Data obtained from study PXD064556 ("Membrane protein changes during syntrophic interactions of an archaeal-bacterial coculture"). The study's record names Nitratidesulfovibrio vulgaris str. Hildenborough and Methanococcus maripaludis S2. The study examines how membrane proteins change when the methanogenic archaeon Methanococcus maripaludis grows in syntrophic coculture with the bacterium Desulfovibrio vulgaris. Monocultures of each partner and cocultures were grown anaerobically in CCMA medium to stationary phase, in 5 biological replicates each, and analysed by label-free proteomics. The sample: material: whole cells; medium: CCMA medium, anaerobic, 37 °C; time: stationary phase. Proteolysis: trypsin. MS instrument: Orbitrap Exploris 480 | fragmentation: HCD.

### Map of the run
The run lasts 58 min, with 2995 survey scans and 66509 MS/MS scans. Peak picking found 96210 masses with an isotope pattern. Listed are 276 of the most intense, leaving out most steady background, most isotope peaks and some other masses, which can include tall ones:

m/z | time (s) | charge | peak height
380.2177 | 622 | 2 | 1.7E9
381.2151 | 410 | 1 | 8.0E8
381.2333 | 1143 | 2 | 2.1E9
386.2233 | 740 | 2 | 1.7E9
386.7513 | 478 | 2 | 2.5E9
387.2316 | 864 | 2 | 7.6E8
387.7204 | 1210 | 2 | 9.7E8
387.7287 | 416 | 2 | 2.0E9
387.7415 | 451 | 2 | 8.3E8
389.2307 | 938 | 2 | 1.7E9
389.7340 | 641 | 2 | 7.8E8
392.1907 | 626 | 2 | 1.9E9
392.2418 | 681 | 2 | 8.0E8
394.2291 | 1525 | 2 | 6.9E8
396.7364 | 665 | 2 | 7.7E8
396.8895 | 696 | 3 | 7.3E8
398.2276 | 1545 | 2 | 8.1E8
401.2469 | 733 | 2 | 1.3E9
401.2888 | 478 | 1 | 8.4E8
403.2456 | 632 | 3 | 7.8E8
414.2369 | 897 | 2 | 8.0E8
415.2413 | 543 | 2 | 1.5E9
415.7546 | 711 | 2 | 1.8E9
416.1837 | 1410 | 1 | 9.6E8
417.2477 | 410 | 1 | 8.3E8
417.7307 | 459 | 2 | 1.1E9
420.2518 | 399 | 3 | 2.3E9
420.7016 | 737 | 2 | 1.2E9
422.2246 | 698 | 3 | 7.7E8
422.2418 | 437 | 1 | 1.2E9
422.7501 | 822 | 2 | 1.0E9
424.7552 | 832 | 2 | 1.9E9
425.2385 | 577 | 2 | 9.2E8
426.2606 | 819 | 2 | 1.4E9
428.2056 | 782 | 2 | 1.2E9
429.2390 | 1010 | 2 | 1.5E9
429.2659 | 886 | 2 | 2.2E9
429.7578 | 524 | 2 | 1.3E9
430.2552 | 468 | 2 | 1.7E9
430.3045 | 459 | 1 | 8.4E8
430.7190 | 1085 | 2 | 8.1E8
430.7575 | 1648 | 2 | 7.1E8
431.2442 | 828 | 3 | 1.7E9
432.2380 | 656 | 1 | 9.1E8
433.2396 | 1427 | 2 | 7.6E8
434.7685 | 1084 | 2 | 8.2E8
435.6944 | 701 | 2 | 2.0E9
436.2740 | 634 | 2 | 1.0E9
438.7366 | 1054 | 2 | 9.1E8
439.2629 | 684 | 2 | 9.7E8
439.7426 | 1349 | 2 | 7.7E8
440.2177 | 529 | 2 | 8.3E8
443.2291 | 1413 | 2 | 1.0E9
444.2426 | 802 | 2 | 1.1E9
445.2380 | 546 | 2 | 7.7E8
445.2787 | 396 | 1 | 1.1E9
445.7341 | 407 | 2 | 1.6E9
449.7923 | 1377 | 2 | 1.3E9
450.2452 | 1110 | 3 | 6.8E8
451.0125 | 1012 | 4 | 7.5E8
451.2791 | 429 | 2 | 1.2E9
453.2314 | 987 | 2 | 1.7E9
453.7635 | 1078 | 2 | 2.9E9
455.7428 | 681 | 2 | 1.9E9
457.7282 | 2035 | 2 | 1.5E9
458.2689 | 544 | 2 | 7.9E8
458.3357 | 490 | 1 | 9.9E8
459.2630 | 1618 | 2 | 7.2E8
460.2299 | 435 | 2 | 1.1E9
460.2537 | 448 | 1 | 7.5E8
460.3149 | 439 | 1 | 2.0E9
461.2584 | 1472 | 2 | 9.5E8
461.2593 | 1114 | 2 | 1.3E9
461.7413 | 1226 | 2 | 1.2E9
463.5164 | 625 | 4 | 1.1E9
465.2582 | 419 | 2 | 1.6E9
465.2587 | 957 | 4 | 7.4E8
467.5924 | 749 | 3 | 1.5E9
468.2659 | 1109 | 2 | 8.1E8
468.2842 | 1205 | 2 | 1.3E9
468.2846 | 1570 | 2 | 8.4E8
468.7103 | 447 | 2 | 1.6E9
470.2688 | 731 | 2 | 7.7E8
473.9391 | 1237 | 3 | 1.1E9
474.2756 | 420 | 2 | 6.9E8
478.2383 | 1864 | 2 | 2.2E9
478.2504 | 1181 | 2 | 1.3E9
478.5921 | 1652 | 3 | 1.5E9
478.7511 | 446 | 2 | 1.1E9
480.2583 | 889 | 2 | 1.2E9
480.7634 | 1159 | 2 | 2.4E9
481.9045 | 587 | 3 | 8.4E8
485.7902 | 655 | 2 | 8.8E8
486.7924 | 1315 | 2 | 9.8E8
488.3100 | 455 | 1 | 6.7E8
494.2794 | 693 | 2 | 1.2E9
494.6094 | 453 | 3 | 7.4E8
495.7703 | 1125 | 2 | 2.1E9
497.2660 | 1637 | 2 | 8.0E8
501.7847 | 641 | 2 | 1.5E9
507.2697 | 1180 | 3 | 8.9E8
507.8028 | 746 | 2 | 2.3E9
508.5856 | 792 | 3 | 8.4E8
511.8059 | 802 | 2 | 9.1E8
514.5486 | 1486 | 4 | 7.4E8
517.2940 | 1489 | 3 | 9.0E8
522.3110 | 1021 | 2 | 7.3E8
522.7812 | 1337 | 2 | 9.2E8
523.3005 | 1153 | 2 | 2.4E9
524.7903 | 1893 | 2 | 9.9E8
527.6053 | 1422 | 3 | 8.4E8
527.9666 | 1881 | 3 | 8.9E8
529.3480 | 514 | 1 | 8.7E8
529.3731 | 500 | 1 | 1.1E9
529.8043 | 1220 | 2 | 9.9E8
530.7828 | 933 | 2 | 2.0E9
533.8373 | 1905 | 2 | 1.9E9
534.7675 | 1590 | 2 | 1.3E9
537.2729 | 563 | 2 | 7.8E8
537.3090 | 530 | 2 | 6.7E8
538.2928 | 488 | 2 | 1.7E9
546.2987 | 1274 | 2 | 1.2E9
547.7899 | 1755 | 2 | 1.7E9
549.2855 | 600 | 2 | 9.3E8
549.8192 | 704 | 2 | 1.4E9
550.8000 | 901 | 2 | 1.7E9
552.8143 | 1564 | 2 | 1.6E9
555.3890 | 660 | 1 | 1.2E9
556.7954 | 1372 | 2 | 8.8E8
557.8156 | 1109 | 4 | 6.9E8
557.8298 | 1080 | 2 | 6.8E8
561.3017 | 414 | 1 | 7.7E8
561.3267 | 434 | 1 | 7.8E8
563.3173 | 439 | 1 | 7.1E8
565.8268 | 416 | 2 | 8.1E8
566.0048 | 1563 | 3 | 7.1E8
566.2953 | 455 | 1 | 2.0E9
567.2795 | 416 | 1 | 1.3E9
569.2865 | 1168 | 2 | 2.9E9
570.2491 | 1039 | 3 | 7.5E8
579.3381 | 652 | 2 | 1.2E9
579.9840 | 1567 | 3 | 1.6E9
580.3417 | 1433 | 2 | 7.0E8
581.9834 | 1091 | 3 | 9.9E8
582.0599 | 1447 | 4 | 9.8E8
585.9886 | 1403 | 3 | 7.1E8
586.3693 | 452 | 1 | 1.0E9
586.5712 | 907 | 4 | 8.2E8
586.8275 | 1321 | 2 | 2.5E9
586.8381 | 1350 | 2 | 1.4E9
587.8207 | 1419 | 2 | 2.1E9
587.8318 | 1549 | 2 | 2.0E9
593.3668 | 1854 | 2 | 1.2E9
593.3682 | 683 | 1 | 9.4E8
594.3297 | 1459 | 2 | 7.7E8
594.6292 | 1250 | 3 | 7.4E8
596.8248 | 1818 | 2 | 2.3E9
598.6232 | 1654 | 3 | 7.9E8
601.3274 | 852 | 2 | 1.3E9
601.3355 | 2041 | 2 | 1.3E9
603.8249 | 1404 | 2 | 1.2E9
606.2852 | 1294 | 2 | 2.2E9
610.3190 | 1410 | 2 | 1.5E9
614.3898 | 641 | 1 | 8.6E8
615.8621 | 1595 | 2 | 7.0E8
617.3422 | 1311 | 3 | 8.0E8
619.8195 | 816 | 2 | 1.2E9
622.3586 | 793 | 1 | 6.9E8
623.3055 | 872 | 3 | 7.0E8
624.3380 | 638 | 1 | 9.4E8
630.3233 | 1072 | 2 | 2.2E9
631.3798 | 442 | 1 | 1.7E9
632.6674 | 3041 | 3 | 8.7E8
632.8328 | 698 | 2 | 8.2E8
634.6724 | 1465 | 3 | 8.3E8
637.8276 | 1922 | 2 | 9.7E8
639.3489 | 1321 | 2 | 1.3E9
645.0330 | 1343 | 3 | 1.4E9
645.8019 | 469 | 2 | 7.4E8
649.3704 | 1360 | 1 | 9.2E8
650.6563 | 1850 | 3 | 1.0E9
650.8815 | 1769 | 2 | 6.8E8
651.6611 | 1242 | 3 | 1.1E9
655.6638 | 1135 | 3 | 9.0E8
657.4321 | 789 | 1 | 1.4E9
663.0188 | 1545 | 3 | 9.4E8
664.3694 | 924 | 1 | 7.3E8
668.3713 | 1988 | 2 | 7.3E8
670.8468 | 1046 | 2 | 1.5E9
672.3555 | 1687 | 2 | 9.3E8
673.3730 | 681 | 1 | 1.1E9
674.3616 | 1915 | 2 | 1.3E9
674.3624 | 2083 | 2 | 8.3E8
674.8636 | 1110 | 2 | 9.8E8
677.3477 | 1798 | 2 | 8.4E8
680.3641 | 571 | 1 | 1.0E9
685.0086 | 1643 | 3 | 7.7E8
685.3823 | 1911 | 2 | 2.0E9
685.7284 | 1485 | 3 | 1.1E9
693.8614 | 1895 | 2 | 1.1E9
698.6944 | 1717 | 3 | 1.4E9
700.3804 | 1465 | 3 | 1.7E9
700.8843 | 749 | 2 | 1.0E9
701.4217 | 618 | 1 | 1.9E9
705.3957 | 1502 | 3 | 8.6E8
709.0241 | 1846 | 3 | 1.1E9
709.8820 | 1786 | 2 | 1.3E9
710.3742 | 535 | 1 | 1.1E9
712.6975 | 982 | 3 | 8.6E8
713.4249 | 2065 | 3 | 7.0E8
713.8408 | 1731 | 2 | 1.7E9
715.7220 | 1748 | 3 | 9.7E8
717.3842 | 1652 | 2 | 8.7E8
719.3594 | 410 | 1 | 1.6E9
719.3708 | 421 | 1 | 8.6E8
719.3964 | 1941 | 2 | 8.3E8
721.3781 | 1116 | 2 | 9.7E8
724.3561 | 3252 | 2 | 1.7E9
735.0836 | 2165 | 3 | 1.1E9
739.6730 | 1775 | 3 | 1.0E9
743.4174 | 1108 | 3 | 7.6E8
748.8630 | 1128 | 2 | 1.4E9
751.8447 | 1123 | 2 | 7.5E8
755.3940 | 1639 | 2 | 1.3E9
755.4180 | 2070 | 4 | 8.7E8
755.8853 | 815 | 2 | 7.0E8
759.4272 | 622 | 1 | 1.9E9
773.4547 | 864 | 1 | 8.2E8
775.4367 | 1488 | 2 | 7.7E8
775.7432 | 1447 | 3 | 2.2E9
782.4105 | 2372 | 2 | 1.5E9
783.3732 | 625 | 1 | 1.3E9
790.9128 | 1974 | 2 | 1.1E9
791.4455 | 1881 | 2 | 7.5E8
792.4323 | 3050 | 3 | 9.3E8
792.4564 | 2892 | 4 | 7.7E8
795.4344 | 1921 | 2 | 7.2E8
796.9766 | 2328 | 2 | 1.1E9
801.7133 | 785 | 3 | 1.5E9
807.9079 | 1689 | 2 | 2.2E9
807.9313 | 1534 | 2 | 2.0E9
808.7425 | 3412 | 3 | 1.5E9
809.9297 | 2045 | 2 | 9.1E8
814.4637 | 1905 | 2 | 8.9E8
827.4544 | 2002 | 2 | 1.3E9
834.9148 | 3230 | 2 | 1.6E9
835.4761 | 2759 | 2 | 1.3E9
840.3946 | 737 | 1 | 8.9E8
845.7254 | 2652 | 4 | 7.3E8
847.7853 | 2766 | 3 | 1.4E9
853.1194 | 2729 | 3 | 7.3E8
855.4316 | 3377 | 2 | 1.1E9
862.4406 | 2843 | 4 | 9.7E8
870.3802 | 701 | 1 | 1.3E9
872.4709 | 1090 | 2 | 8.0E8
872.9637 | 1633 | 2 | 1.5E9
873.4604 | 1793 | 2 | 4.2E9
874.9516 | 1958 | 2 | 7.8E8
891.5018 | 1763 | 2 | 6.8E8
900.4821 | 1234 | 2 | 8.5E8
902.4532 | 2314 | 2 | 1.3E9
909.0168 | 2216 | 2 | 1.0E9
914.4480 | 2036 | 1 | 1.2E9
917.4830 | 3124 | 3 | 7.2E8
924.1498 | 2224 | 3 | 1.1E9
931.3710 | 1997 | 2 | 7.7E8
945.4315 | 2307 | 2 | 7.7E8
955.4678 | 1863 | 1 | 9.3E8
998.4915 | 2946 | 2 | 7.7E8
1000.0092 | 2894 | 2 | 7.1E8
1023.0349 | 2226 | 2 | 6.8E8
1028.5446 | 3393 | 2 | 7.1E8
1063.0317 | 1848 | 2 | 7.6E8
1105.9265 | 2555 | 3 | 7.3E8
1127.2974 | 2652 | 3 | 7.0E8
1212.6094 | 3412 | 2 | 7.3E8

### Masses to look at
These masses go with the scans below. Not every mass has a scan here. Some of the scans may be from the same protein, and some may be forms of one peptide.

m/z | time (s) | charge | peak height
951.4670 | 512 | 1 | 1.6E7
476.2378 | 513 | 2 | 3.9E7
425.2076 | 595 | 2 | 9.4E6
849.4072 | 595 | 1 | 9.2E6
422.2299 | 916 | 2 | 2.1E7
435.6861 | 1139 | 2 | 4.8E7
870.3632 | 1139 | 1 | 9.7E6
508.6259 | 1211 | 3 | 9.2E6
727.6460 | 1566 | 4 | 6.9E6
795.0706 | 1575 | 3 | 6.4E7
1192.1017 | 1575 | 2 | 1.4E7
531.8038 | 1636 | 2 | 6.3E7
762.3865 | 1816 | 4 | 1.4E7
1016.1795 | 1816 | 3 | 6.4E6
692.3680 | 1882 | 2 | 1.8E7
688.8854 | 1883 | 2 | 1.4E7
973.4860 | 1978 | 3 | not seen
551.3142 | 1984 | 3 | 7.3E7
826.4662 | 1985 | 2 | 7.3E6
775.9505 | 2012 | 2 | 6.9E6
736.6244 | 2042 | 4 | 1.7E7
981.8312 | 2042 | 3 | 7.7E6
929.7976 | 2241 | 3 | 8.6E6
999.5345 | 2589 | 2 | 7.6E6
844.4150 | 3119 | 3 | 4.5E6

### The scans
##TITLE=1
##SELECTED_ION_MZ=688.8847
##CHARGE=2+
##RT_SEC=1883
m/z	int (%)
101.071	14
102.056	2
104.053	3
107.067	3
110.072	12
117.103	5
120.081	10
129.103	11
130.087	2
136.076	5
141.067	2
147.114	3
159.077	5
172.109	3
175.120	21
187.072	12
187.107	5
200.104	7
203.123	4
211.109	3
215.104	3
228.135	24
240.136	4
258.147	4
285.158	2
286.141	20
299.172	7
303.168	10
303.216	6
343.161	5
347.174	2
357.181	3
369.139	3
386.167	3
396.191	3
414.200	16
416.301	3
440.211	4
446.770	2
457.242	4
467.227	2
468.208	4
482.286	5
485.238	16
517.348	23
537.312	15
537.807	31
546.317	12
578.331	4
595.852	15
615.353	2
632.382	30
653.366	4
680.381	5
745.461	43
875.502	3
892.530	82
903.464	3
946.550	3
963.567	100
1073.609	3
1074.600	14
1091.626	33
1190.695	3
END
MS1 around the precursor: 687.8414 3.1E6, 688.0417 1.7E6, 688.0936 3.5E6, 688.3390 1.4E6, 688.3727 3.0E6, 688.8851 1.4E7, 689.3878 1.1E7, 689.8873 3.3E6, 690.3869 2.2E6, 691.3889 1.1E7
Labelled peaks:
y1 +R 175.120
y2 +K 303.216
y3 +I 416.301
y4 +T 517.348
y5 +D 632.382
y6 +L 745.461
y7 +F 892.530
y7(2+) 446.770
y8 +A 963.567
y8(2+) 482.286
y9 +Q 1091.626
y9(2+) 546.317
y10 +V 1190.695
y10(2+) 595.852
y11(2+) +D 653.366
b2 +AD 187.072
b3 +V 286.141
b4 +Q 414.200
b5 +A 485.238
y5-NH3 615.353
y7-NH3 875.502
y9-H2O 1073.609
y9-NH3 1074.600
y9-H2O(2+) 537.312
y9-NH3(2+) 537.807
b4-H2O 396.191
b5-H2O 467.227
b5-NH3 468.208
a2 159.077
a3 258.147
a5 457.242
QA-CO internal 172.109
DV-CO internal 187.107
QA internal 200.104
DV internal 215.104
VQ internal 228.135
VQA internal 299.172
DVQ internal 343.161
QAF internal 347.174
imm Q 101.071
imm F 120.081
Shortlist:
  ADVQAFLDTIKR	0.99

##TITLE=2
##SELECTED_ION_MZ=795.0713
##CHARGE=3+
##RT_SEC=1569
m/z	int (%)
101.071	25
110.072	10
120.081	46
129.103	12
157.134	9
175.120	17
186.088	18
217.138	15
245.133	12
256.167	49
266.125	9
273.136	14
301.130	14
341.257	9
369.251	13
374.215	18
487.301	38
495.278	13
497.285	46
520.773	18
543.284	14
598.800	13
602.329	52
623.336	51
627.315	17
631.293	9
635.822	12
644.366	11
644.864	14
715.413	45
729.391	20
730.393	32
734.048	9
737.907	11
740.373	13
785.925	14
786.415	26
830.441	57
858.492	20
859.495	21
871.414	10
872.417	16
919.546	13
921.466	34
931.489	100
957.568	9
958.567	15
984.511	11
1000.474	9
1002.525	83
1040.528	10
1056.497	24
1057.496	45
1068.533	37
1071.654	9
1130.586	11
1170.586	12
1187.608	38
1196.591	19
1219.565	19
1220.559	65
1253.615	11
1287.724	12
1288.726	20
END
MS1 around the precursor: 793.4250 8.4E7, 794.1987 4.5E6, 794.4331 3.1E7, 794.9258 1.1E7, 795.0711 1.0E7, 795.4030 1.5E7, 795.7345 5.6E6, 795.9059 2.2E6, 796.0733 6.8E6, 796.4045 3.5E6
Labelled peaks:
y1 +R 175.120
y3 +QA 374.215
y4 +I 487.301
y5 +D 602.329
y6 +I 715.413
y7 +D 830.441
y8 +T 931.489
y9 +A 1002.525
y10 +Q 1130.586
y11 +G 1187.608
b2 +IM 245.133
b4 +IH 495.278
b5 +Q 623.336
b9 921.466
b10 +F 1068.533
b11 +Q 1196.591
b11(2+) 598.800
b12 +G 1253.615
b12(2+) 627.315
y9-H2O 984.511
y11-NH3 1170.586
y17-NH3(2+) 872.417
a2 217.138
QG internal 186.088
HQ internal 266.125
imm Q 101.071
imm H 110.072
imm F 120.081
Shortlist:
  IMIHQPSGGFQGQATDIDIQAR	0.99
Another precursor seems to contribute: AALIYGQMNEPPGAR, 2+, precursor 794.41. Ions: b3 256.167, b4 369.251, y5 497.285, y7 740.373, y8 871.414, y10 1056.497, y11 1219.565

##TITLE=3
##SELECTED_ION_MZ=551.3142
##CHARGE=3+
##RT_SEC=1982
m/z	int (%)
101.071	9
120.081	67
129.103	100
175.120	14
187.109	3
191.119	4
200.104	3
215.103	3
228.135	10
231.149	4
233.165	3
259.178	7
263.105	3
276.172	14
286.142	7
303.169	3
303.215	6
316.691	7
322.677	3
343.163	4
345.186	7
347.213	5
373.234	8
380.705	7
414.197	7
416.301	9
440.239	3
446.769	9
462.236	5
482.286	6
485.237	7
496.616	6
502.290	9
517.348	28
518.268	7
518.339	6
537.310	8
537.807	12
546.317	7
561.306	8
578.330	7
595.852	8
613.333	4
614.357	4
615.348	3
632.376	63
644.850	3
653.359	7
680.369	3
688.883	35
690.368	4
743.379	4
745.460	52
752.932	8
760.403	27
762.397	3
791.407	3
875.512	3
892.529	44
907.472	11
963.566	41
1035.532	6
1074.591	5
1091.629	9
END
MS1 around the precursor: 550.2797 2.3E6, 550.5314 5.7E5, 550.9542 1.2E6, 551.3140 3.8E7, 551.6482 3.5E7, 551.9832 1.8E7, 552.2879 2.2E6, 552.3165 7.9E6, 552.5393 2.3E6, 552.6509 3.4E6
Compared with scan 1, the neutral mass is about 275.17 Da heavier. Shared peaks include scan 1's y7, y7(2+), y8, y8(2+), y9, y9(2+), y10(2+) and y11(2+). Shifted by that mass: scan 1's b2 to 462.236 (b4 here), b3 to 561.306 (b5 here), b5 to 760.403 (b7 here).
Labelled peaks:
y1 +R 175.120
y2 +K 303.215
y3 +I 416.301
y4 +T 517.348
y4(2+) 259.178
y5 +D 632.376
y5(2+) 316.691
y6 +L 745.460
y6(2+) 373.234
y7 +F 892.529
y7(2+) 446.769
y8 +A 963.566
y8(2+) 482.286
y9 +Q 1091.629
y9(2+) 546.317
y10(2+) +V 595.852
y11(2+) +D 653.359
y12(2+) +A 688.883
y13(2+) +K 752.932
y13(3+) 502.290
b2 +FK 276.172
b3 +A 347.213
b4 +D 462.236
b5 +V 561.306
b6(2+) +Q 345.186
b7 +A 760.403
b7(2+) 380.705
b8 +F 907.472
y5-NH3 615.348
y9-NH3 1074.591
y9-H2O(2+) 537.310
y9-NH3(2+) 537.807
y11-NH3(2+) 644.850
y12-NH3(2+) 680.369
b7-NH3 743.379
DV-CO internal 187.109
QA internal 200.104
DV internal 215.103
VQ internal 228.135
ADV internal 286.142
DVQ internal 343.163
ADVQ internal 414.197
imm Q 101.071
imm F 120.081
Shortlist:
  FKADVQAFLDTIKR	0.99

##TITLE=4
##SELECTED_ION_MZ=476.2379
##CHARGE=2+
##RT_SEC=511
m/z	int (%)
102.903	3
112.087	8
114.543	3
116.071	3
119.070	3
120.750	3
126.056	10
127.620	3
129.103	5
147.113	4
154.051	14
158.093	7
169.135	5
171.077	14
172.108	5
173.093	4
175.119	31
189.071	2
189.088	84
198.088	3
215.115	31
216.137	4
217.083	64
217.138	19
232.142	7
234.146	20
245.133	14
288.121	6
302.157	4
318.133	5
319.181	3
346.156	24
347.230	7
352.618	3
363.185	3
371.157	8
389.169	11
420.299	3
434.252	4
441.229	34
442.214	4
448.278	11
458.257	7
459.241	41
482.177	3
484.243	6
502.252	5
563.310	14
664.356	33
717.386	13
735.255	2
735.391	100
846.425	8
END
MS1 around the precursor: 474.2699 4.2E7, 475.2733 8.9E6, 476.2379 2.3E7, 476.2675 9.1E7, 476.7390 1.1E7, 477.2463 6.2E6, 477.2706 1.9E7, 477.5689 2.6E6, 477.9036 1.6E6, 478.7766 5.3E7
Labelled peaks:
y1 +K 147.113
y2 +S 234.146
y3 +I 347.230
y4 +T 448.278
y5 +D 563.310
y6 +T 664.356
y7 +A 735.391
b2 +SE 217.083
b3 +A 288.121
b4 +T 389.169
y1-H2O 129.103
y2-H2O 216.137
y7-H2O 717.386
y8-H2O 846.425
b4-H2O 371.157
a2 189.088
AT internal 173.093
TDT internal 318.133
Shortlist:
  SEATDTISK	0.99

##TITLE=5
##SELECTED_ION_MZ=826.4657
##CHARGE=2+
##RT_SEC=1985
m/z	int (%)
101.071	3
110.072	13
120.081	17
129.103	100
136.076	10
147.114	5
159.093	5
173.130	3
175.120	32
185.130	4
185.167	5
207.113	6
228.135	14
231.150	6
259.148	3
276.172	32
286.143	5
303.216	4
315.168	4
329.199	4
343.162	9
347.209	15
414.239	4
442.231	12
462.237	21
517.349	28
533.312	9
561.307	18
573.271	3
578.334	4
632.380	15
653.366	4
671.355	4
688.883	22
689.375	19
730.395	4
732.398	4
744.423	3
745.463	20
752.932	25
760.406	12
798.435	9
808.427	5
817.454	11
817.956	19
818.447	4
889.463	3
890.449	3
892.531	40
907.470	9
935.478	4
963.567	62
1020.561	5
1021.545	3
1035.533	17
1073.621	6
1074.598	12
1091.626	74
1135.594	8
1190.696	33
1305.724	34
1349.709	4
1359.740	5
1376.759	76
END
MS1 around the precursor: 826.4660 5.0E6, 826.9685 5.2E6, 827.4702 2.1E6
Same neutral mass as scan 3, in a different charge state and at about the same time. The peaks in common include scan 3's y5, y6, y7, y8, y9, y11(2+), y12(2+) and y13(2+).
Labelled peaks:
y1 +R 175.120
y2 +K 303.216
y4 +TI 517.349
y5 +D 632.380
y6 +L 745.463
y7 +F 892.531
y8 +A 963.567
y9 +Q 1091.626
y10 +V 1190.696
y11 +D 1305.724
y11(2+) 653.366
y12 +A 1376.759
y12(2+) 688.883
y13(2+) +K 752.932
b2 +FK 276.172
b3 +A 347.209
b4 +D 462.237
b5 +V 561.307
b7 +QA 760.406
b8 +F 907.470
b9 +L 1020.561
b10 +D 1135.594
b12 +TI 1349.709
y9-H2O 1073.621
y9-NH3 1074.598
y12-NH3 1359.740
y13-NH3(2+) 744.423
b2-NH3 259.148
b3-H2O 329.199
b6-H2O 671.355
b8-H2O 889.463
b8-NH3 890.449
a5 533.312
prec-H2O(2+) 817.454
prec-NH3(2+) 817.956
VQ internal 228.135
ADV internal 286.143
KAD internal 315.168
DVQ internal 343.162
KADV internal 414.239
imm Q 101.071
imm F 120.081
Shortlist:
  FKADVQAFLDTIKR	0.99

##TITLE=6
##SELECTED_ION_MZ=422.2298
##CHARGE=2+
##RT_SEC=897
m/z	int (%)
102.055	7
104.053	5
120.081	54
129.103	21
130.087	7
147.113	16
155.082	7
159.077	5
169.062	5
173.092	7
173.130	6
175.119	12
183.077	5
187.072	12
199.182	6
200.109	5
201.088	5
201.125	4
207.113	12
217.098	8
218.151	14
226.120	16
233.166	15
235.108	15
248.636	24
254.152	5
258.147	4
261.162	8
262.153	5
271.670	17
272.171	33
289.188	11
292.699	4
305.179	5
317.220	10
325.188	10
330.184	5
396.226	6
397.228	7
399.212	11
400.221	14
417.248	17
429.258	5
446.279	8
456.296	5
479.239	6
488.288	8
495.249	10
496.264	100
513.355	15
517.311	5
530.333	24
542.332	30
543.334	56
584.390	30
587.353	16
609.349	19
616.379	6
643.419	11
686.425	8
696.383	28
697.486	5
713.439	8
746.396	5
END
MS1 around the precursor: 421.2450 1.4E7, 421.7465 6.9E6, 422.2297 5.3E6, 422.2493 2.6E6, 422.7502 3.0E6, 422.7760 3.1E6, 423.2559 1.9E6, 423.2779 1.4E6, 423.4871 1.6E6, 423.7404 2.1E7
Labelled peaks:
y1 +R 175.119
y2 +S 262.153
y3 +H 399.212
y4 +P 496.264
y4(2+) 248.636
y5 +L 609.349
y5(2+) 305.179
y6 +S 696.383
b2 +FS 235.108
y4-NH3 479.239
b2-H2O 217.098
b3-H2O 330.184
a2 207.113
imm F 120.081
Shortlist:
  FSLPHSR	0.99
Another precursor seems to contribute: EALLQAAK, 2+, precursor 422.25. Ions: y1 147.113, b2 201.088, y2 218.151, y3 289.188, y4 417.248, y5 530.333, y6 643.419

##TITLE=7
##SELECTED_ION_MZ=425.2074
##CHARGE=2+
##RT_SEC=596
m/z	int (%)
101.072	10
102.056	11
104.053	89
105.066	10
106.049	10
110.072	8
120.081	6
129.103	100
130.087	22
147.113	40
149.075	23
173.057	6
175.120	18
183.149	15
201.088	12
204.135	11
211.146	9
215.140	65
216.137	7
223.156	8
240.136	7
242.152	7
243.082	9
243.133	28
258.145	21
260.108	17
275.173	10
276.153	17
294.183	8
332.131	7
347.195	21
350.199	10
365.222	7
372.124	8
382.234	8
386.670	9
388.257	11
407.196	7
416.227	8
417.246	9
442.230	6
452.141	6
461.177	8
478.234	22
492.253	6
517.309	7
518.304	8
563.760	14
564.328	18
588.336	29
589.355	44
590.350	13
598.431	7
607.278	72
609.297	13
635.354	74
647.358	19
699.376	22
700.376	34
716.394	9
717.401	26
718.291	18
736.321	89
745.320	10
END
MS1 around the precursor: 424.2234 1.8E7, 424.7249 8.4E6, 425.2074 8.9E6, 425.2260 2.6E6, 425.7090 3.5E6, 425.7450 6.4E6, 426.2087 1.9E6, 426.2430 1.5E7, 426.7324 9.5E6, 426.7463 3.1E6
Labelled peaks:
y1 +K 147.113
y2 +E 276.153
y3 +A 347.195
y4 +M 478.234
y5 +E 607.278
y6 +E 736.321
b2 +LE 243.133
y1-H2O 129.103
y1-NH3 130.087
y2-H2O 258.145
a2 215.140
EMA internal 332.131
imm E 102.056
imm M 104.053
Shortlist:
  LEEMAEK	0.99

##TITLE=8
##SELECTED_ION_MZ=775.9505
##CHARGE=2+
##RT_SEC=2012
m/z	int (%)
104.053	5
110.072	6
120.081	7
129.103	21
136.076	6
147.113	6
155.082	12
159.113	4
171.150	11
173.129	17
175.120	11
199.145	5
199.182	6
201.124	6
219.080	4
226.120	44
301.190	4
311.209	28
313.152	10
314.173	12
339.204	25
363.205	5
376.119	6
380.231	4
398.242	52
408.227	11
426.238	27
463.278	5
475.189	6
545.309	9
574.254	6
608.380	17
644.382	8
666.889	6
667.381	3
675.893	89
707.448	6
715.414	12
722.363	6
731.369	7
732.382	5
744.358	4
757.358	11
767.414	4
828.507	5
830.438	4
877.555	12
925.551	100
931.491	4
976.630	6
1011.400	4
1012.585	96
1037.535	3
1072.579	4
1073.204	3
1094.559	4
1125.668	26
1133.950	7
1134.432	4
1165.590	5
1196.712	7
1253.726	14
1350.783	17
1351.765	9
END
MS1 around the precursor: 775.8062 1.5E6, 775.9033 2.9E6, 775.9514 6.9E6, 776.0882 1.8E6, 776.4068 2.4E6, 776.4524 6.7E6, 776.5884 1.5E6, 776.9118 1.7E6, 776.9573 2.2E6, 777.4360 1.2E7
Labelled peaks:
y1 +R 175.120
y4 +EQL 545.309
y5 +V 644.382
y6 +A 715.414
y7 +L 828.507
y8 +P 925.551
y8(2+) 463.278
y9 +S 1012.585
y10 +I 1125.668
y11 +A 1196.712
y12 +G 1253.726
y13 +P 1350.783
y13(2+) 675.893
b2 +SI 201.124
b5 +PGA 426.238
y13-H2O(2+) 666.889
y13-NH3(2+) 667.381
b5-H2O 408.227
a2 173.129
a5 398.242
PG internal 155.082
PGA internal 226.120
IPGA internal 339.204
Shortlist:
  SIPGAISPLAVEQLR	0.99

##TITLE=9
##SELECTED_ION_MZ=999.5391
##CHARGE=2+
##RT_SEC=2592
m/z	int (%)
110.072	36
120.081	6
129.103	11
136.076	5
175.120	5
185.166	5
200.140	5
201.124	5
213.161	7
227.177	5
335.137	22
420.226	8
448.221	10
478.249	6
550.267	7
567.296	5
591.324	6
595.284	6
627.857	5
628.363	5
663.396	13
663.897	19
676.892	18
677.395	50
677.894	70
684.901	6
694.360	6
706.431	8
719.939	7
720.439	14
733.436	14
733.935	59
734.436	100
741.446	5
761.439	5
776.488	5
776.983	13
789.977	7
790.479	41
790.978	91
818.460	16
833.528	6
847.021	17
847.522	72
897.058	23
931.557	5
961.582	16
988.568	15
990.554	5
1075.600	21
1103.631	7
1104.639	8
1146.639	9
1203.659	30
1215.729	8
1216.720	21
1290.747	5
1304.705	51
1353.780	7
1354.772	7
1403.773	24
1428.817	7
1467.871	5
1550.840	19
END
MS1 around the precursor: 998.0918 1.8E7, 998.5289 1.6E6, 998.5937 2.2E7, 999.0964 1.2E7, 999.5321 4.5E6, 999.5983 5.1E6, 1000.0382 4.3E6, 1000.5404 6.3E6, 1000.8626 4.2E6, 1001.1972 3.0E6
Labelled peaks:
y1 +R 175.120
y4 +AMT 478.249
y5 +L 591.324
y6 +K(+42.01) 761.439
y7 +G 818.460
y9 +GI 988.568
y10 +S 1075.600
y11 +A 1146.639
y12 +G 1203.659
y13 +T 1304.705
y14 +V 1403.773
y15 +F 1550.840
b3 +GYN 335.137
b4 +I 448.221
b5 +F 595.284
b6 +V 694.360
a4 420.226
a5 567.296
imm F 120.081
imm Y 136.076
Shortlist:
  GYNIFVTGASGIGK(+42.01)LAMTR	0.99

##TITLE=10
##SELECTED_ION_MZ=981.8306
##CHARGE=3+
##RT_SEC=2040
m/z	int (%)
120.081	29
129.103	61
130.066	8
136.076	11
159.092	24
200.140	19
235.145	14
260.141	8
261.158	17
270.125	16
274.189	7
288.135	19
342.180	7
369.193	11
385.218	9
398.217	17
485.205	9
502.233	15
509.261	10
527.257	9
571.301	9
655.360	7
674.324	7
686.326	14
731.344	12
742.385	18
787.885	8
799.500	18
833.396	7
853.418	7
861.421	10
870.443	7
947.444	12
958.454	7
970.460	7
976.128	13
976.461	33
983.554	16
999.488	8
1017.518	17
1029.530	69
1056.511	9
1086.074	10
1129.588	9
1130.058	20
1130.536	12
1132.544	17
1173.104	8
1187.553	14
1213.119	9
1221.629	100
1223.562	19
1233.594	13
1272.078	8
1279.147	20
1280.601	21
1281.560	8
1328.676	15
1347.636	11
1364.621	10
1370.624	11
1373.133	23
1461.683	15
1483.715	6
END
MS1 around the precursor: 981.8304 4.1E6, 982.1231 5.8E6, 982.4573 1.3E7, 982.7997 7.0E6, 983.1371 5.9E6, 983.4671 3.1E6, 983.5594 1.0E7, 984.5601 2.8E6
Labelled peaks:
y7 799.500
y19(2+) 1029.530
y20(2+) +L 1086.074
y21(2+) +S 1129.588
y22(2+) +S 1173.104
y23(2+) +P 1221.629
y24(2+) +D 1279.147
y25(2+) +V 1328.676
b2 +WT 288.135
b4 +VD 502.233
b6 +PS 686.326
y23-NH3(2+) 1213.119
b2-H2O 270.125
b3-H2O 369.193
a2 260.141
imm F 120.081
imm W 159.092
Shortlist:
  WTVDPSSLPFSTTSDLSAHDGIIGQRR	0.90
Another precursor seems to contribute: AKGQWDFNFEFLNNTDFQSKEHGGK, 3+, precursor 982.13. Ions: b2 200.140, y3 261.158, y4 398.217, y5 527.257, b5 571.301, y6 655.360, y7 742.385, b7 833.396, y8 870.443, b8 947.444, y9 1017.518, y10 1132.544, b10 1223.562, y11 1233.594, y12 1347.636, b11 1370.624, y13 1461.683, b12 1483.715

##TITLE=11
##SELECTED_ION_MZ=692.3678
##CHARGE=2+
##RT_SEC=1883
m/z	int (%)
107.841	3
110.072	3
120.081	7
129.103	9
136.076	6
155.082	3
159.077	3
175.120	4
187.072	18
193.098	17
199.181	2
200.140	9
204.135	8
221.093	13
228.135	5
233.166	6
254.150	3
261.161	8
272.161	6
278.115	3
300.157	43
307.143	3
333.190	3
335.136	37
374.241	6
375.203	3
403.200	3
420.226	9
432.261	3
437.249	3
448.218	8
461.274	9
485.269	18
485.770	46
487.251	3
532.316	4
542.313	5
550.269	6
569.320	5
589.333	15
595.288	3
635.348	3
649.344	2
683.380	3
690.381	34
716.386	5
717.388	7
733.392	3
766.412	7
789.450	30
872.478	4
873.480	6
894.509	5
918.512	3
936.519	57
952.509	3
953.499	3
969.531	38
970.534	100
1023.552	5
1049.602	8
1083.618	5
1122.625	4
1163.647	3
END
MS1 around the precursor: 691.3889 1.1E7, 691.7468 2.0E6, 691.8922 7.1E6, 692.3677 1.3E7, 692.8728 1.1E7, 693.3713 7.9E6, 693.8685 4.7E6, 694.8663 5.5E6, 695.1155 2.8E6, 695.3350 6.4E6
Compared with scan 9, this peptide measures about 614.34 Da lighter. The peaks in common include scan 9's b3, b4 and b5. Shifted by that mass: scan 9's y15 to 936.519 (y10 here).
Labelled peaks:
y2 +GK 204.135
y4 +GI 374.241
y5 +S 461.274
y6 +A 532.316
y7 +G 589.333
y8 +T 690.381
y9 +V 789.450
y10 +F 936.519
y11 +I 1049.602
y12 +N 1163.647
b2 +GY 221.093
b3 +N 335.136
b4 +I 448.218
b5 +F 595.288
y1-H2O 129.103
y10-H2O 918.512
a2 193.098
a3 307.143
a4 420.226
GIG internal 228.135
NIF internal 375.203
imm F 120.081
imm Y 136.076
Shortlist:
  GYNIFVTGASGIGK	0.99
Another precursor seems to contribute: LFVEKYLESVR, 2+, precursor 691.89. Ions: y1 175.120, b2 261.161, y6 766.412, y7 894.509, y8 1023.552, y9 1122.625

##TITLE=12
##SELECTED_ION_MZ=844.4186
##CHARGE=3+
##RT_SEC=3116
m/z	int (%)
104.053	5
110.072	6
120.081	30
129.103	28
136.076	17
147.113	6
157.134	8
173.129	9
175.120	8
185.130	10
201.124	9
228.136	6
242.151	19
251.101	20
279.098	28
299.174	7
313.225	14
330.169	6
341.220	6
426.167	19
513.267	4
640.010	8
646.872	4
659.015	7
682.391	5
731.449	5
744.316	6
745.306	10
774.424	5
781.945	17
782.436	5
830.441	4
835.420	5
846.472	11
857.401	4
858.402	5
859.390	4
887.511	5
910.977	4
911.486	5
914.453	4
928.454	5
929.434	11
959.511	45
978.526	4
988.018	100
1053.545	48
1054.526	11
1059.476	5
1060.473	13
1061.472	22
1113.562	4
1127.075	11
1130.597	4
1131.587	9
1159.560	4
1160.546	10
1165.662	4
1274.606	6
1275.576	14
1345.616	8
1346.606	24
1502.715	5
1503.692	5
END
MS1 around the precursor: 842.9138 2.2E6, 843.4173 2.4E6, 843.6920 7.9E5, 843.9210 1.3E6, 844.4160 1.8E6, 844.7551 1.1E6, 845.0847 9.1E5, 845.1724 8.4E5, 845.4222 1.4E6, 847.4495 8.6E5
Labelled peaks:
y1 +R 175.120
y6 731.449
y7 +D 846.472
y11(2+) 646.872
y12(2+) +A 682.391
y14(2+) +AQ 781.945
y16(2+) +EE 910.977
y17(2+) +P 959.511
y18(2+) +G 988.018
y19(2+) +M 1053.545
y20(2+) +F 1127.075
b2 +DY 279.098
b3 +F 426.167
a2 251.101
imm M 104.053
imm F 120.081
imm Y 136.076
y16(2+) isotope 911.486
Shortlist:
  DYFMGPEEAQAYGLIDRVLTSR	0.99

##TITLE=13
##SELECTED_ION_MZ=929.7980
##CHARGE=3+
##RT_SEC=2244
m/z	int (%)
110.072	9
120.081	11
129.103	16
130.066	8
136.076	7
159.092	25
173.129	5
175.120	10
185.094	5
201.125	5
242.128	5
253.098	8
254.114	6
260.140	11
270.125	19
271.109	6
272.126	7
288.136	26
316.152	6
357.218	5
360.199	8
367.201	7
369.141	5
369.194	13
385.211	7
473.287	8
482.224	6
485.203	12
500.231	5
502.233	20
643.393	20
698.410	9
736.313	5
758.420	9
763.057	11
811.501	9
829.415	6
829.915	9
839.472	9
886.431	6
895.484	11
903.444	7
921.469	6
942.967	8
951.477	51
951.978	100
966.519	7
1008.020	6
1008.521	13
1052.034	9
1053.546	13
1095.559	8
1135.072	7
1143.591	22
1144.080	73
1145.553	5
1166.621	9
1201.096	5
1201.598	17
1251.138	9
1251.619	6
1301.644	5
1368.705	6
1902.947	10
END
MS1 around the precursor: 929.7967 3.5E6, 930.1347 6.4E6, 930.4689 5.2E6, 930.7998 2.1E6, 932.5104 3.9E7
Against scan 10, this peptide measures about 156.10 Da lighter. Recurring here: that scan's b2 and b4. Shifted by that mass, divided by the ion's charge: that scan's y7 to 643.393 (y6 here), y19(2+) to 951.477 (y18(2+) here), y20(2+) to 1008.020 (y19(2+) here), y23(2+) to 1143.591 (y22(2+) here), y24(2+) to 1201.096 (y23(2+) here).
Labelled peaks:
y1 +R 175.120
y3 +GQ 360.199
y4 +I 473.287
y6 +GI 643.393
y7 +D 758.420
y8 +H 895.484
y9 +A 966.519
y10 +S 1053.546
y11 +L 1166.621
y13 +SD 1368.705
y16(2+) +STT 829.415
y18(2+) +PF 951.477
y19(2+) +L 1008.020
y22(2+) +PSS 1143.591
y23(2+) +D 1201.096
b2 +WT 288.136
b4 +VD 502.233
b8 886.431
y18-NH3(2+) 942.967
y22-NH3(2+) 1135.072
b2-H2O 270.125
b3-H2O 369.194
a2 260.140
TV-CO internal 173.129
PS internal 185.094
TV internal 201.125
PSS-H2O internal 254.114
PSS internal 272.126
TVD internal 316.152
PSSL internal 385.211
imm H 110.072
imm F 120.081
imm W 159.092
y16(2+) isotope 829.915
y18(2+) isotope 951.978
y19(2+) isotope 1008.521
Shortlist:
  WTVDPSSLPFSTTSDLSAHDGIIGQR	0.99

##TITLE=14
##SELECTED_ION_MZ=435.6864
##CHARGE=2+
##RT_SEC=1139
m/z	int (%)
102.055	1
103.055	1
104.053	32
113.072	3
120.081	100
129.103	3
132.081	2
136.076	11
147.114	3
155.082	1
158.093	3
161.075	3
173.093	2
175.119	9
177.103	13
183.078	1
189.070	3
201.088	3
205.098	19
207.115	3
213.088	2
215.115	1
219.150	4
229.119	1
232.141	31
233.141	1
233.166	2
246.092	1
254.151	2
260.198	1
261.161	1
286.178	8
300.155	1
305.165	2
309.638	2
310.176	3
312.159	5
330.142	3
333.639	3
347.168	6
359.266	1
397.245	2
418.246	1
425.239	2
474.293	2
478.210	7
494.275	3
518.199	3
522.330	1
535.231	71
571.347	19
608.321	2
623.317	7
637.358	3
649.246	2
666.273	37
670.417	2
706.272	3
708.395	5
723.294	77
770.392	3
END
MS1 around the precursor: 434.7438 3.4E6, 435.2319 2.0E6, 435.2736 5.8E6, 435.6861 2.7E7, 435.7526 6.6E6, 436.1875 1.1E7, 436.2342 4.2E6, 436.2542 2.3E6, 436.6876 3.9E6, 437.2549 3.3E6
Labelled peaks:
y1 +R 175.119
y2 +G 232.141
y3 +D 347.168
y4 +M 478.210
y5 +G 535.231
y6 +M 666.273
y6(2+) 333.639
y7 +G 723.294
b2 +FG 205.098
y1-NH3 158.093
y2-NH3 215.115
y3-NH3 330.142
y6-NH3 649.246
y7-NH3 706.272
a2 177.103
GM-CO internal 161.075
GM internal 189.070
GMG internal 246.092
imm M 104.053
imm F 120.081
Shortlist:
  FGMGMDGR	0.99
Another precursor seems to contribute: EAVPDVIK, 2+, precursor 435.75. Ions: y1 147.114, b2 201.088, y2 260.198, b3 300.155, y3 359.266, y4 474.293, y5 571.347, y6 670.417

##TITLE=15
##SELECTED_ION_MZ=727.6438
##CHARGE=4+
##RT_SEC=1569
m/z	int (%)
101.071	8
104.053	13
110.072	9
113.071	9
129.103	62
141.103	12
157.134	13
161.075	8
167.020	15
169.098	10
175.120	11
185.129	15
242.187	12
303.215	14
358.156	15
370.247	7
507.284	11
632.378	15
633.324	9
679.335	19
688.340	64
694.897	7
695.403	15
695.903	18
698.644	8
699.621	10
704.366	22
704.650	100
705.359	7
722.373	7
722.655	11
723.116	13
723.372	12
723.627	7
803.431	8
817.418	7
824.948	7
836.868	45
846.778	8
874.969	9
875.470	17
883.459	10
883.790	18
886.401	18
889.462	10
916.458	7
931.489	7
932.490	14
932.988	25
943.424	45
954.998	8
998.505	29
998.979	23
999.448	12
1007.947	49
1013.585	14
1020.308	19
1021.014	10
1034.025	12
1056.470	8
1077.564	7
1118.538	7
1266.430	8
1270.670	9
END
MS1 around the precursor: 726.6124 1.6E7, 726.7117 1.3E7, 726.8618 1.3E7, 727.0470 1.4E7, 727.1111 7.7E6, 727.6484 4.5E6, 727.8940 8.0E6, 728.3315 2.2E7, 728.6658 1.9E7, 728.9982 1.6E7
Labelled peaks:
y1 +R 175.120
y5 633.324
y6 +A 704.366
y7 +V 803.431
y8 +Q 931.489
y11 +PLE 1270.670
y17(2+) 954.998
y23(3+) 846.778
y24(3+) +Q 889.462
b2 +LK 242.187
b3 +Q 370.247
imm Q 101.071
imm M 104.053
imm H 110.072
Shortlist:
  LKQSLNAIMSQHTGKPLEQVALDTER	0.90

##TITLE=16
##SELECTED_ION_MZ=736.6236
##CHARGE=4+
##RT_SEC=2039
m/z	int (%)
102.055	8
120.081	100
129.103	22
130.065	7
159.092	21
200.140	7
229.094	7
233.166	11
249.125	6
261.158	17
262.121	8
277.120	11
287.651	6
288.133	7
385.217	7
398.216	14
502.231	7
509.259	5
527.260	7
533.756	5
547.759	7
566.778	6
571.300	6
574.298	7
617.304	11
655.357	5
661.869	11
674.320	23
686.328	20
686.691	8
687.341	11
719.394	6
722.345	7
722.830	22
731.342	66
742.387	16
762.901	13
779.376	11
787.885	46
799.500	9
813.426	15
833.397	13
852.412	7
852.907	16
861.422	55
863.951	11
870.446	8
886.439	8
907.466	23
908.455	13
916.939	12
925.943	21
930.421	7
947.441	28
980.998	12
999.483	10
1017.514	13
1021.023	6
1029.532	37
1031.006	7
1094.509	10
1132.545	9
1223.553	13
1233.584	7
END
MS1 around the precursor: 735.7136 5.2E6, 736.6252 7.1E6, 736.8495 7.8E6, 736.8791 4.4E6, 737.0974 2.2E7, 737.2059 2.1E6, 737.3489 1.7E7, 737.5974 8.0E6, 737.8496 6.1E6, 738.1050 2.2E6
The same neutral mass as scan 10, in a different charge state and at about the same time. Recurring here: that scan's b2, b4, b6, y7 and y19(2+).
Labelled peaks:
y7 799.500
y12(2+) 661.869
y13(2+) +D 719.394
y14(2+) +S 762.901
y15(2+) +T 813.426
y16(2+) +T 863.951
y17(2+) +S 907.466
y18(2+) +F 980.998
y19(2+) +P 1029.532
y19(3+) 686.691
b2 +WT 288.133
b4 +VD 502.231
b6 +PS 686.328
b8 +SL 886.439
y19-NH3(2+) 1021.023
imm F 120.081
imm W 159.092
Shortlist:
  WTVDPSSLPFSTTSDLSAHDGIIGQRR	0.90

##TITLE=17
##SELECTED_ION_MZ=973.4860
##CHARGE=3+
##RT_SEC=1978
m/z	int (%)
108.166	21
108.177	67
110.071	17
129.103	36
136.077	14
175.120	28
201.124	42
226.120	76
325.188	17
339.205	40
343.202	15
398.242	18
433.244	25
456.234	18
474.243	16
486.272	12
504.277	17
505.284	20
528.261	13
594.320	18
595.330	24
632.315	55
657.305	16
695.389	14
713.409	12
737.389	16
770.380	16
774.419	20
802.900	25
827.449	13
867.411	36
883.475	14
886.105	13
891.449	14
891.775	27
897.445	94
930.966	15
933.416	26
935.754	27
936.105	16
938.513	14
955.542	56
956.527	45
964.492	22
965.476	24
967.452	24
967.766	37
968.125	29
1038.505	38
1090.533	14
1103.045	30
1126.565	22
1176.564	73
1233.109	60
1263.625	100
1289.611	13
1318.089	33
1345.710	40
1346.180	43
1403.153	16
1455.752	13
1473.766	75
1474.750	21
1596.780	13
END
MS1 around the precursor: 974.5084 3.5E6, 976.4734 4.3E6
Labelled peaks:
y1 +R 175.120
y4 +THD 528.261
y5 +E 657.305
y6 +I 770.380
y7 +I 883.475
y9 +NE 1126.565
y12 +NSK 1455.752
y15(2+) +EYI 930.966
y17(2+) +SQ 1038.505
y18(2+) +E 1103.045
y19(2+) +F 1176.564
y20(2+) +L 1233.109
y22(3+) +PQ 897.445
a2 201.124
IPQ internal 339.205
PQLF internal 486.272
imm H 110.071
imm Y 136.077
Shortlist:
  DIPQLFESQEYINSKNEIIETHDR	0.90
Another precursor seems to contribute: AGTIMPIPQDDALATYAAK, 2+, precursor 974.00. Ions: b4 343.202, b5 474.243, y12 1263.625, y14 1473.766

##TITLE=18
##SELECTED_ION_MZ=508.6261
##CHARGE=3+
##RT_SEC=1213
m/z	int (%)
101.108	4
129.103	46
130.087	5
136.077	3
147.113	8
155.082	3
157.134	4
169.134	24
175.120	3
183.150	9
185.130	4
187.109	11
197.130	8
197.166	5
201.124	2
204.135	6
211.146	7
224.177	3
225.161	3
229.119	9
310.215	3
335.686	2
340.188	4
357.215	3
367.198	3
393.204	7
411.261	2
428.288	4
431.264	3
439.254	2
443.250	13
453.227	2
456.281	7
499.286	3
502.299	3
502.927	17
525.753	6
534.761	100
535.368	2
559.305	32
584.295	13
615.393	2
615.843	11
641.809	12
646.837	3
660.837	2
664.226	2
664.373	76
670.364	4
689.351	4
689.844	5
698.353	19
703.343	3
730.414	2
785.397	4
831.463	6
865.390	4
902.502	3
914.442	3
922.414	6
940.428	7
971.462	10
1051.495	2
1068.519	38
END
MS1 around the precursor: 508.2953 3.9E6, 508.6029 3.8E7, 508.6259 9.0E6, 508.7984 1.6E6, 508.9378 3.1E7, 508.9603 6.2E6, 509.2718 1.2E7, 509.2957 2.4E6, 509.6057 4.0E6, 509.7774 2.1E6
Labelled peaks:
y1 +R 175.120
y8(2+) 453.227
y10(2+) +VI 559.305
y11(2+) +I 615.843
y12(2+) +P 664.373
y12(3+) 443.250
b2 +PV 197.130
a2 169.134
VPI internal 310.215
Shortlist:
  PVPIVIESTGRAER	0.90
Another precursor seems to contribute: KLDVPGEDRFYGK, 3+, precursor 508.60. Ions: y1 147.113, y2 204.135, b3 357.215, y3 367.198, b4 456.281, y6 785.397, y7 914.442, y8 971.462, y9 1068.519

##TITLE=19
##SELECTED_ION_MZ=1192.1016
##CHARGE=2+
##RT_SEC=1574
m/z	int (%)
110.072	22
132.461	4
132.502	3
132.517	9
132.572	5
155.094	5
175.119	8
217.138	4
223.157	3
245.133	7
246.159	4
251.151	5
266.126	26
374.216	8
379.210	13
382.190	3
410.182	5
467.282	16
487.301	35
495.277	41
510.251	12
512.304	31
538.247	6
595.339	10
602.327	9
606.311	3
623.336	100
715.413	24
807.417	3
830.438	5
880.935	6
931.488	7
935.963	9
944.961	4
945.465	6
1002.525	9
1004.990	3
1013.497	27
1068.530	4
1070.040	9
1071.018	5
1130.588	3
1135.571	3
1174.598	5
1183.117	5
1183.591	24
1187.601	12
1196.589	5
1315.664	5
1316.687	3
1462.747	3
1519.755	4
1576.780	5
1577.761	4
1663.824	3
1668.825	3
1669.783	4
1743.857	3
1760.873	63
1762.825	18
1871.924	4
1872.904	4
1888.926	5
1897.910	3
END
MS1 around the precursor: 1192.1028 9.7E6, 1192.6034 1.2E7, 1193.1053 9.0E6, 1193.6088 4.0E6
Same neutral mass as scan 2, at another charge and at about the same time. The peaks in common include that scan's y4, y5, y6, y7, y8, y9, y10 and y11.
Labelled peaks:
y1 +R 175.119
y2 +A 246.159
y3 +Q 374.216
y4 +I 487.301
y5 +D 602.327
y6 +I 715.413
y7 +D 830.438
y8 +T 931.488
y9 +A 1002.525
y10 +Q 1130.588
y11 +G 1187.601
y12 +Q 1315.664
y13 +F 1462.747
y14 +G 1519.755
y15 +G 1576.780
y16 +S 1663.824
y17 +P 1760.873
y17(2+) 880.935
y18 +Q 1888.926
y18(2+) 944.961
y19(2+) +H 1013.497
y20(2+) +I 1070.040
b2 +IM 245.133
b4 +IH 495.277
b5 +Q 623.336
b7 +PS 807.417
b10 +GGF 1068.530
b11 +Q 1196.589
y18-H2O(2+) 935.963
y19-NH3(2+) 1004.990
b5-NH3 606.311
a2 217.138
a4 467.282
a5 595.339
prec-NH3(2+) 1183.591
IH-CO internal 223.157
IH internal 251.151
HQ internal 266.126
IHQ internal 379.210
MIH internal 382.190
MIHQ internal 510.251
imm H 110.072
y18(2+) isotope 945.465
Shortlist:
  IMIHQPSGGFQGQATDIDIQAR	0.99

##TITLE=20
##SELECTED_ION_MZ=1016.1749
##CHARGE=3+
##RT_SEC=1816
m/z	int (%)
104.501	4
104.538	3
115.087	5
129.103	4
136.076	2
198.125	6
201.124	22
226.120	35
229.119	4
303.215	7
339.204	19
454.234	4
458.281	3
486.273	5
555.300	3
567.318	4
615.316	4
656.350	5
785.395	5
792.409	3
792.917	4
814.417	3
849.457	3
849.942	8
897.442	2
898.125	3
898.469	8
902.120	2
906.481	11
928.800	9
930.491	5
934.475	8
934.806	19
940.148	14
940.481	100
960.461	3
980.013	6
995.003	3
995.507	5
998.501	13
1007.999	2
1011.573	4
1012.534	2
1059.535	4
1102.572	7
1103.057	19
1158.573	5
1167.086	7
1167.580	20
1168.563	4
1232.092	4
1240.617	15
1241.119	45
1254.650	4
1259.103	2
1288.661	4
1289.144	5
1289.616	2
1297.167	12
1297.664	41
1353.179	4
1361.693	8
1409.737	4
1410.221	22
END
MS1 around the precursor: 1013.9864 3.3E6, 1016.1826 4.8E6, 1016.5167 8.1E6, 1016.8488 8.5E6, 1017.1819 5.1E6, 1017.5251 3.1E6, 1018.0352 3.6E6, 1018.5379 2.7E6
Against scan 17, the neutral mass is about 128.07 Da heavier. Moved by the same mass, divided by the ion's charge: that scan's y9 to 1254.650 (y10 here), y15(2+) to 995.003 (y16(2+) here), y18(2+) to 1167.086 (y19(2+) here), y19(2+) to 1240.617 (y20(2+) here), y20(2+) to 1297.167 (y21(2+) here).
Labelled peaks:
y2 +RK 303.215
y4 +HD 555.300
y5 +T 656.350
y6 +E 785.395
y7 +I 898.469
y8 +I 1011.573
y10 +NE 1254.650
y13(2+) +NSK 792.409
y15(2+) +YI 930.491
y16(2+) +E 995.003
y18(2+) +SQ 1102.572
y19(2+) +E 1167.086
y20(2+) +F 1240.617
y21(2+) +L 1297.167
y23(2+) +PQ 1409.737
y23(3+) 940.148
b2 +DI 229.119
b4 +PQ 454.234
b5 +L 567.318
y1-H2O 129.103
y19-NH3(2+) 1158.573
y20-NH3(2+) 1232.092
y21-NH3(2+) 1288.661
a2 201.124
IPQ internal 339.204
PQLF internal 486.273
PQLFE internal 615.316
imm Y 136.076
y13(2+) isotope 792.917
y16(2+) isotope 995.507
y19(2+) isotope 1167.580
Shortlist:
  DIPQLFESQEYINSKNEIIETHDRK	0.90

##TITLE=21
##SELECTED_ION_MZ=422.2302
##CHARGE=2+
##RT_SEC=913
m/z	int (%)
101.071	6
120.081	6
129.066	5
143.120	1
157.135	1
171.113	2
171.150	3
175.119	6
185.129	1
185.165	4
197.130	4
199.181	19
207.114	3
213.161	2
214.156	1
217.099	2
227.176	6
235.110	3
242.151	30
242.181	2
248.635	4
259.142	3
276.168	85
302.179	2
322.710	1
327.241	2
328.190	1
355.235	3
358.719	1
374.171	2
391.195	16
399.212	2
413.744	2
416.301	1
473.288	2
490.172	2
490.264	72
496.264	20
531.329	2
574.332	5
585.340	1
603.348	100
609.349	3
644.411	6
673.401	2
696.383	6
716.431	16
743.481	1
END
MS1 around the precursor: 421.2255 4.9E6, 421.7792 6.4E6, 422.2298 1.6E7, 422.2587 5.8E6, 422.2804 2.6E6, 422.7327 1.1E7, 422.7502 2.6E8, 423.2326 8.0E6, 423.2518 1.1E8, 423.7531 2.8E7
The same precursor as scan 6 and at about the same time. Shared peaks include scan 6's b2, y1, y3, y4, y4(2+), y5 and y6.
Labelled peaks:
y1 +R 175.119
y3 +HS 399.212
y4 +P 496.264
y4(2+) 248.635
y5 +L 609.349
y6 +S 696.383
b2 +FS 235.110
b2-H2O 217.099
a2 207.114
imm F 120.081
Shortlist:
  FSLPHSR	0.90
Another precursor seems to contribute: GAIIVDTR, 2+, precursor 422.75. Ions: b2 129.066, b3 242.151, y2 276.168, b4 355.235, y3 391.195, y4 490.264, y5 603.348, y6 716.431

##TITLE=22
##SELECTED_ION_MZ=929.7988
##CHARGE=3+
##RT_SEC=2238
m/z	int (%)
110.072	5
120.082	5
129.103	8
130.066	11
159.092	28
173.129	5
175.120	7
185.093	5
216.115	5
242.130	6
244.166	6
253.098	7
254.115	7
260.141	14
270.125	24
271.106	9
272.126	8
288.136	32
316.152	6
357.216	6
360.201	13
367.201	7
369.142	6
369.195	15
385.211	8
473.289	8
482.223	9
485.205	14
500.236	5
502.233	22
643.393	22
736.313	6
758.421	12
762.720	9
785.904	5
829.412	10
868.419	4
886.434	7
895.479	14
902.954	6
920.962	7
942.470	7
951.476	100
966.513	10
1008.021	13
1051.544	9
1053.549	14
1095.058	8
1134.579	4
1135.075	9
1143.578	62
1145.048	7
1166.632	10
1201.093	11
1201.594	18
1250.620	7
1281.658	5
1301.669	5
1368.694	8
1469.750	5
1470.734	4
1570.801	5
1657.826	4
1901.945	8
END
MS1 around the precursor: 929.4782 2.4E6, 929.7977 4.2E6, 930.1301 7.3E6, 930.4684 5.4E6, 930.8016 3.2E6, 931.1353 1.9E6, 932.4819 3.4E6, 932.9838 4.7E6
The same precursor as scan 13 and at about the same time. The peaks in common include scan 13's y10, y11, y13, y16(2+), y18(2+), y19(2+), y22(2+) and y23(2+).
Labelled peaks:
y1 +R 175.120
y3 +GQ 360.201
y4 +I 473.289
y6 +GI 643.393
y7 +D 758.421
y8 +H 895.479
y9 +A 966.513
y10 +S 1053.549
y11 +L 1166.632
y12 +D 1281.658
y13 +S 1368.694
y14 +T 1469.750
y15 +T 1570.801
y15(2+) 785.904
y16 +S 1657.826
y16(2+) 829.412
y17(2+) +F 902.954
y18 +P 1901.945
y18(2+) 951.476
y19(2+) +L 1008.021
y20(2+) +S 1051.544
y21(2+) +S 1095.058
y22(2+) +P 1143.578
y23(2+) +D 1201.093
y24(2+) +V 1250.620
b2 +WT 288.136
b4 +VD 502.233
b8 886.434
y18-H2O(2+) 942.470
y22-H2O(2+) 1134.579
y22-NH3(2+) 1135.075
b2-H2O 270.125
b3-H2O 369.195
b8-H2O 868.419
a2 260.141
PS internal 185.093
PSS-H2O internal 254.115
PSS internal 272.126
TVD internal 316.152
PSSL internal 385.211
imm H 110.072
imm F 120.082
imm W 159.092
y23(2+) isotope 1201.594
Shortlist:
  WTVDPSSLPFSTTSDLSAHDGIIGQR	0.99

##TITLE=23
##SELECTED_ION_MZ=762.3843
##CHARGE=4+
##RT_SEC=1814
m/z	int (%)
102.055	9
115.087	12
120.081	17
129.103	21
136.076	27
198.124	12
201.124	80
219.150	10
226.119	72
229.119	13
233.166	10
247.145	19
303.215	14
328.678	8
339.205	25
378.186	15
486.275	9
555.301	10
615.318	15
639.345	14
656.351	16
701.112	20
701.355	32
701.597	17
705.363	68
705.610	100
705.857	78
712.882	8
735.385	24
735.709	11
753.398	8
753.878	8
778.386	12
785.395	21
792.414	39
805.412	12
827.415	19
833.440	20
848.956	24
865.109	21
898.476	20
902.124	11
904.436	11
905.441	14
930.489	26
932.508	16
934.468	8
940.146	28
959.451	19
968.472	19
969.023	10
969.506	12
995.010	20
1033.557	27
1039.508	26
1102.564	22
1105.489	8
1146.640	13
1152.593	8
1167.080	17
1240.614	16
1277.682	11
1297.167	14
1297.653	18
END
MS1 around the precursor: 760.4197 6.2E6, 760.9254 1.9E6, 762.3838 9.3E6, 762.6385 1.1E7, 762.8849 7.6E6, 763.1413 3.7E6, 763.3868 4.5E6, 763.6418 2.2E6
The same neutral mass as scan 20, in a different charge state and at about the same time. Shared peaks include that scan's y13(2+), y15(2+), y16(2+), y18(2+), y19(2+), y20(2+), y21(2+) and y23(3+).
Labelled peaks:
y2 +RK 303.215
y4 +HD 555.301
y5 +T 656.351
y5(2+) 328.678
y6 +E 785.395
y7 +I 898.476
y12(2+) 735.385
y13(2+) +N 792.414
y14(2+) +I 848.956
y15(2+) +Y 930.489
y16(2+) +E 995.010
y18(2+) +SQ 1102.564
y19(2+) +E 1167.080
y19(3+) 778.386
y20(2+) +F 1240.614
y20(3+) 827.415
y21(2+) +L 1297.167
y21(3+) 865.109
y23(3+) +PQ 940.146
y23(4+) 705.363
b2 +DI 229.119
y1-H2O 129.103
a2 201.124
IPQ internal 339.205
PQLF internal 486.275
PQLFE internal 615.318
imm E 102.055
imm F 120.081
imm Y 136.076
y23(4+) isotope 705.610
y23(4+) 2nd isotope 705.857
Shortlist:
  DIPQLFESQEYINSKNEIIETHDRK	0.99
Another precursor seems to contribute: GGVGTIAYTVSEDVR, 2+, precursor 762.40. Ions: y7 805.412, y8 968.472, y9 1039.508, y10 1152.593

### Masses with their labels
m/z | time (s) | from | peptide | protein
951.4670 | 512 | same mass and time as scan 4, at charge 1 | SEATDTISK | clpP
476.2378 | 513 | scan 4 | SEATDTISK | clpP
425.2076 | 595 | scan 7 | LEEMAEK | endopeptidase La (Q72C12)
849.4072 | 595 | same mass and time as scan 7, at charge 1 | LEEMAEK | endopeptidase La (Q72C12)
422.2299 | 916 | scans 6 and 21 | FSLPHSR | clpP
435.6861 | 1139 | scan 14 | FGMGMDGR | endopeptidase La (Q72C12)
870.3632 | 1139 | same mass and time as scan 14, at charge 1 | FGMGMDGR | endopeptidase La (Q72C12)
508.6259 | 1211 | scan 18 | PVPIVIESTGRAER | clpP
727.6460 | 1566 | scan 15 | LKQSLNAIMSQHTGKPLEQVALDTER | clpP
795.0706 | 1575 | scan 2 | IMIHQPSGGFQGQATDIDIQAR | clpP
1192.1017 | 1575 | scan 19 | IMIHQPSGGFQGQATDIDIQAR | clpP
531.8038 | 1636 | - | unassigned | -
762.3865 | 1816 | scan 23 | DIPQLFESQEYINSKNEIIETHDRK | endopeptidase La (Q72C12)
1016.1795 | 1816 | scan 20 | DIPQLFESQEYINSKNEIIETHDRK | endopeptidase La (Q72C12)
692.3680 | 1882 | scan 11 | GYNIFVTGASGIGK | endopeptidase La (Q72C12)
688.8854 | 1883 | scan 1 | ADVQAFLDTIKR | endopeptidase La (Q72C12)
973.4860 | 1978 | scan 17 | DIPQLFESQEYINSKNEIIETHDR | endopeptidase La (Q72C12)
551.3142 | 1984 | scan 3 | FKADVQAFLDTIKR | endopeptidase La (Q72C12)
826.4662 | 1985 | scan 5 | FKADVQAFLDTIKR | endopeptidase La (Q72C12)
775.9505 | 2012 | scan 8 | SIPGAISPLAVEQLR | endopeptidase La (Q72C12)
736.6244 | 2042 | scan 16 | WTVDPSSLPFSTTSDLSAHDGIIGQRR | endopeptidase La (Q72C12)
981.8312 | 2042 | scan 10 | WTVDPSSLPFSTTSDLSAHDGIIGQRR | endopeptidase La (Q72C12)
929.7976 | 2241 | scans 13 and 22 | WTVDPSSLPFSTTSDLSAHDGIIGQR | endopeptidase La (Q72C12)
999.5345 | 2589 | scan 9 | GYNIFVTGASGIGK(+42.01)LAMTR | endopeptidase La (Q72C12)
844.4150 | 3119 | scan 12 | DYFMGPEEAQAYGLIDRVLTSR | clpP

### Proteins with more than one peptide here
- Scans 1, 3, 5, 7, 8, 9, 10, 11, 13, 14, 16, 17, 20, 22 and 23: 11 peptides of endopeptidase La (DVU_1472, Q72C12, Nitratidesulfovibrio vulgaris). These scans cover residues 2-43, 50-76, 116-154 and 200-206 of its 815 residues.
- Scans 2, 4, 6, 12, 15, 18, 19 and 21: 6 peptides of ATP-dependent Clp protease proteolytic subunit (clpP, Q72CE8, Nitratidesulfovibrio vulgaris). These scans cover residues 2-15, 112-140 and 145-201 of its 201 residues.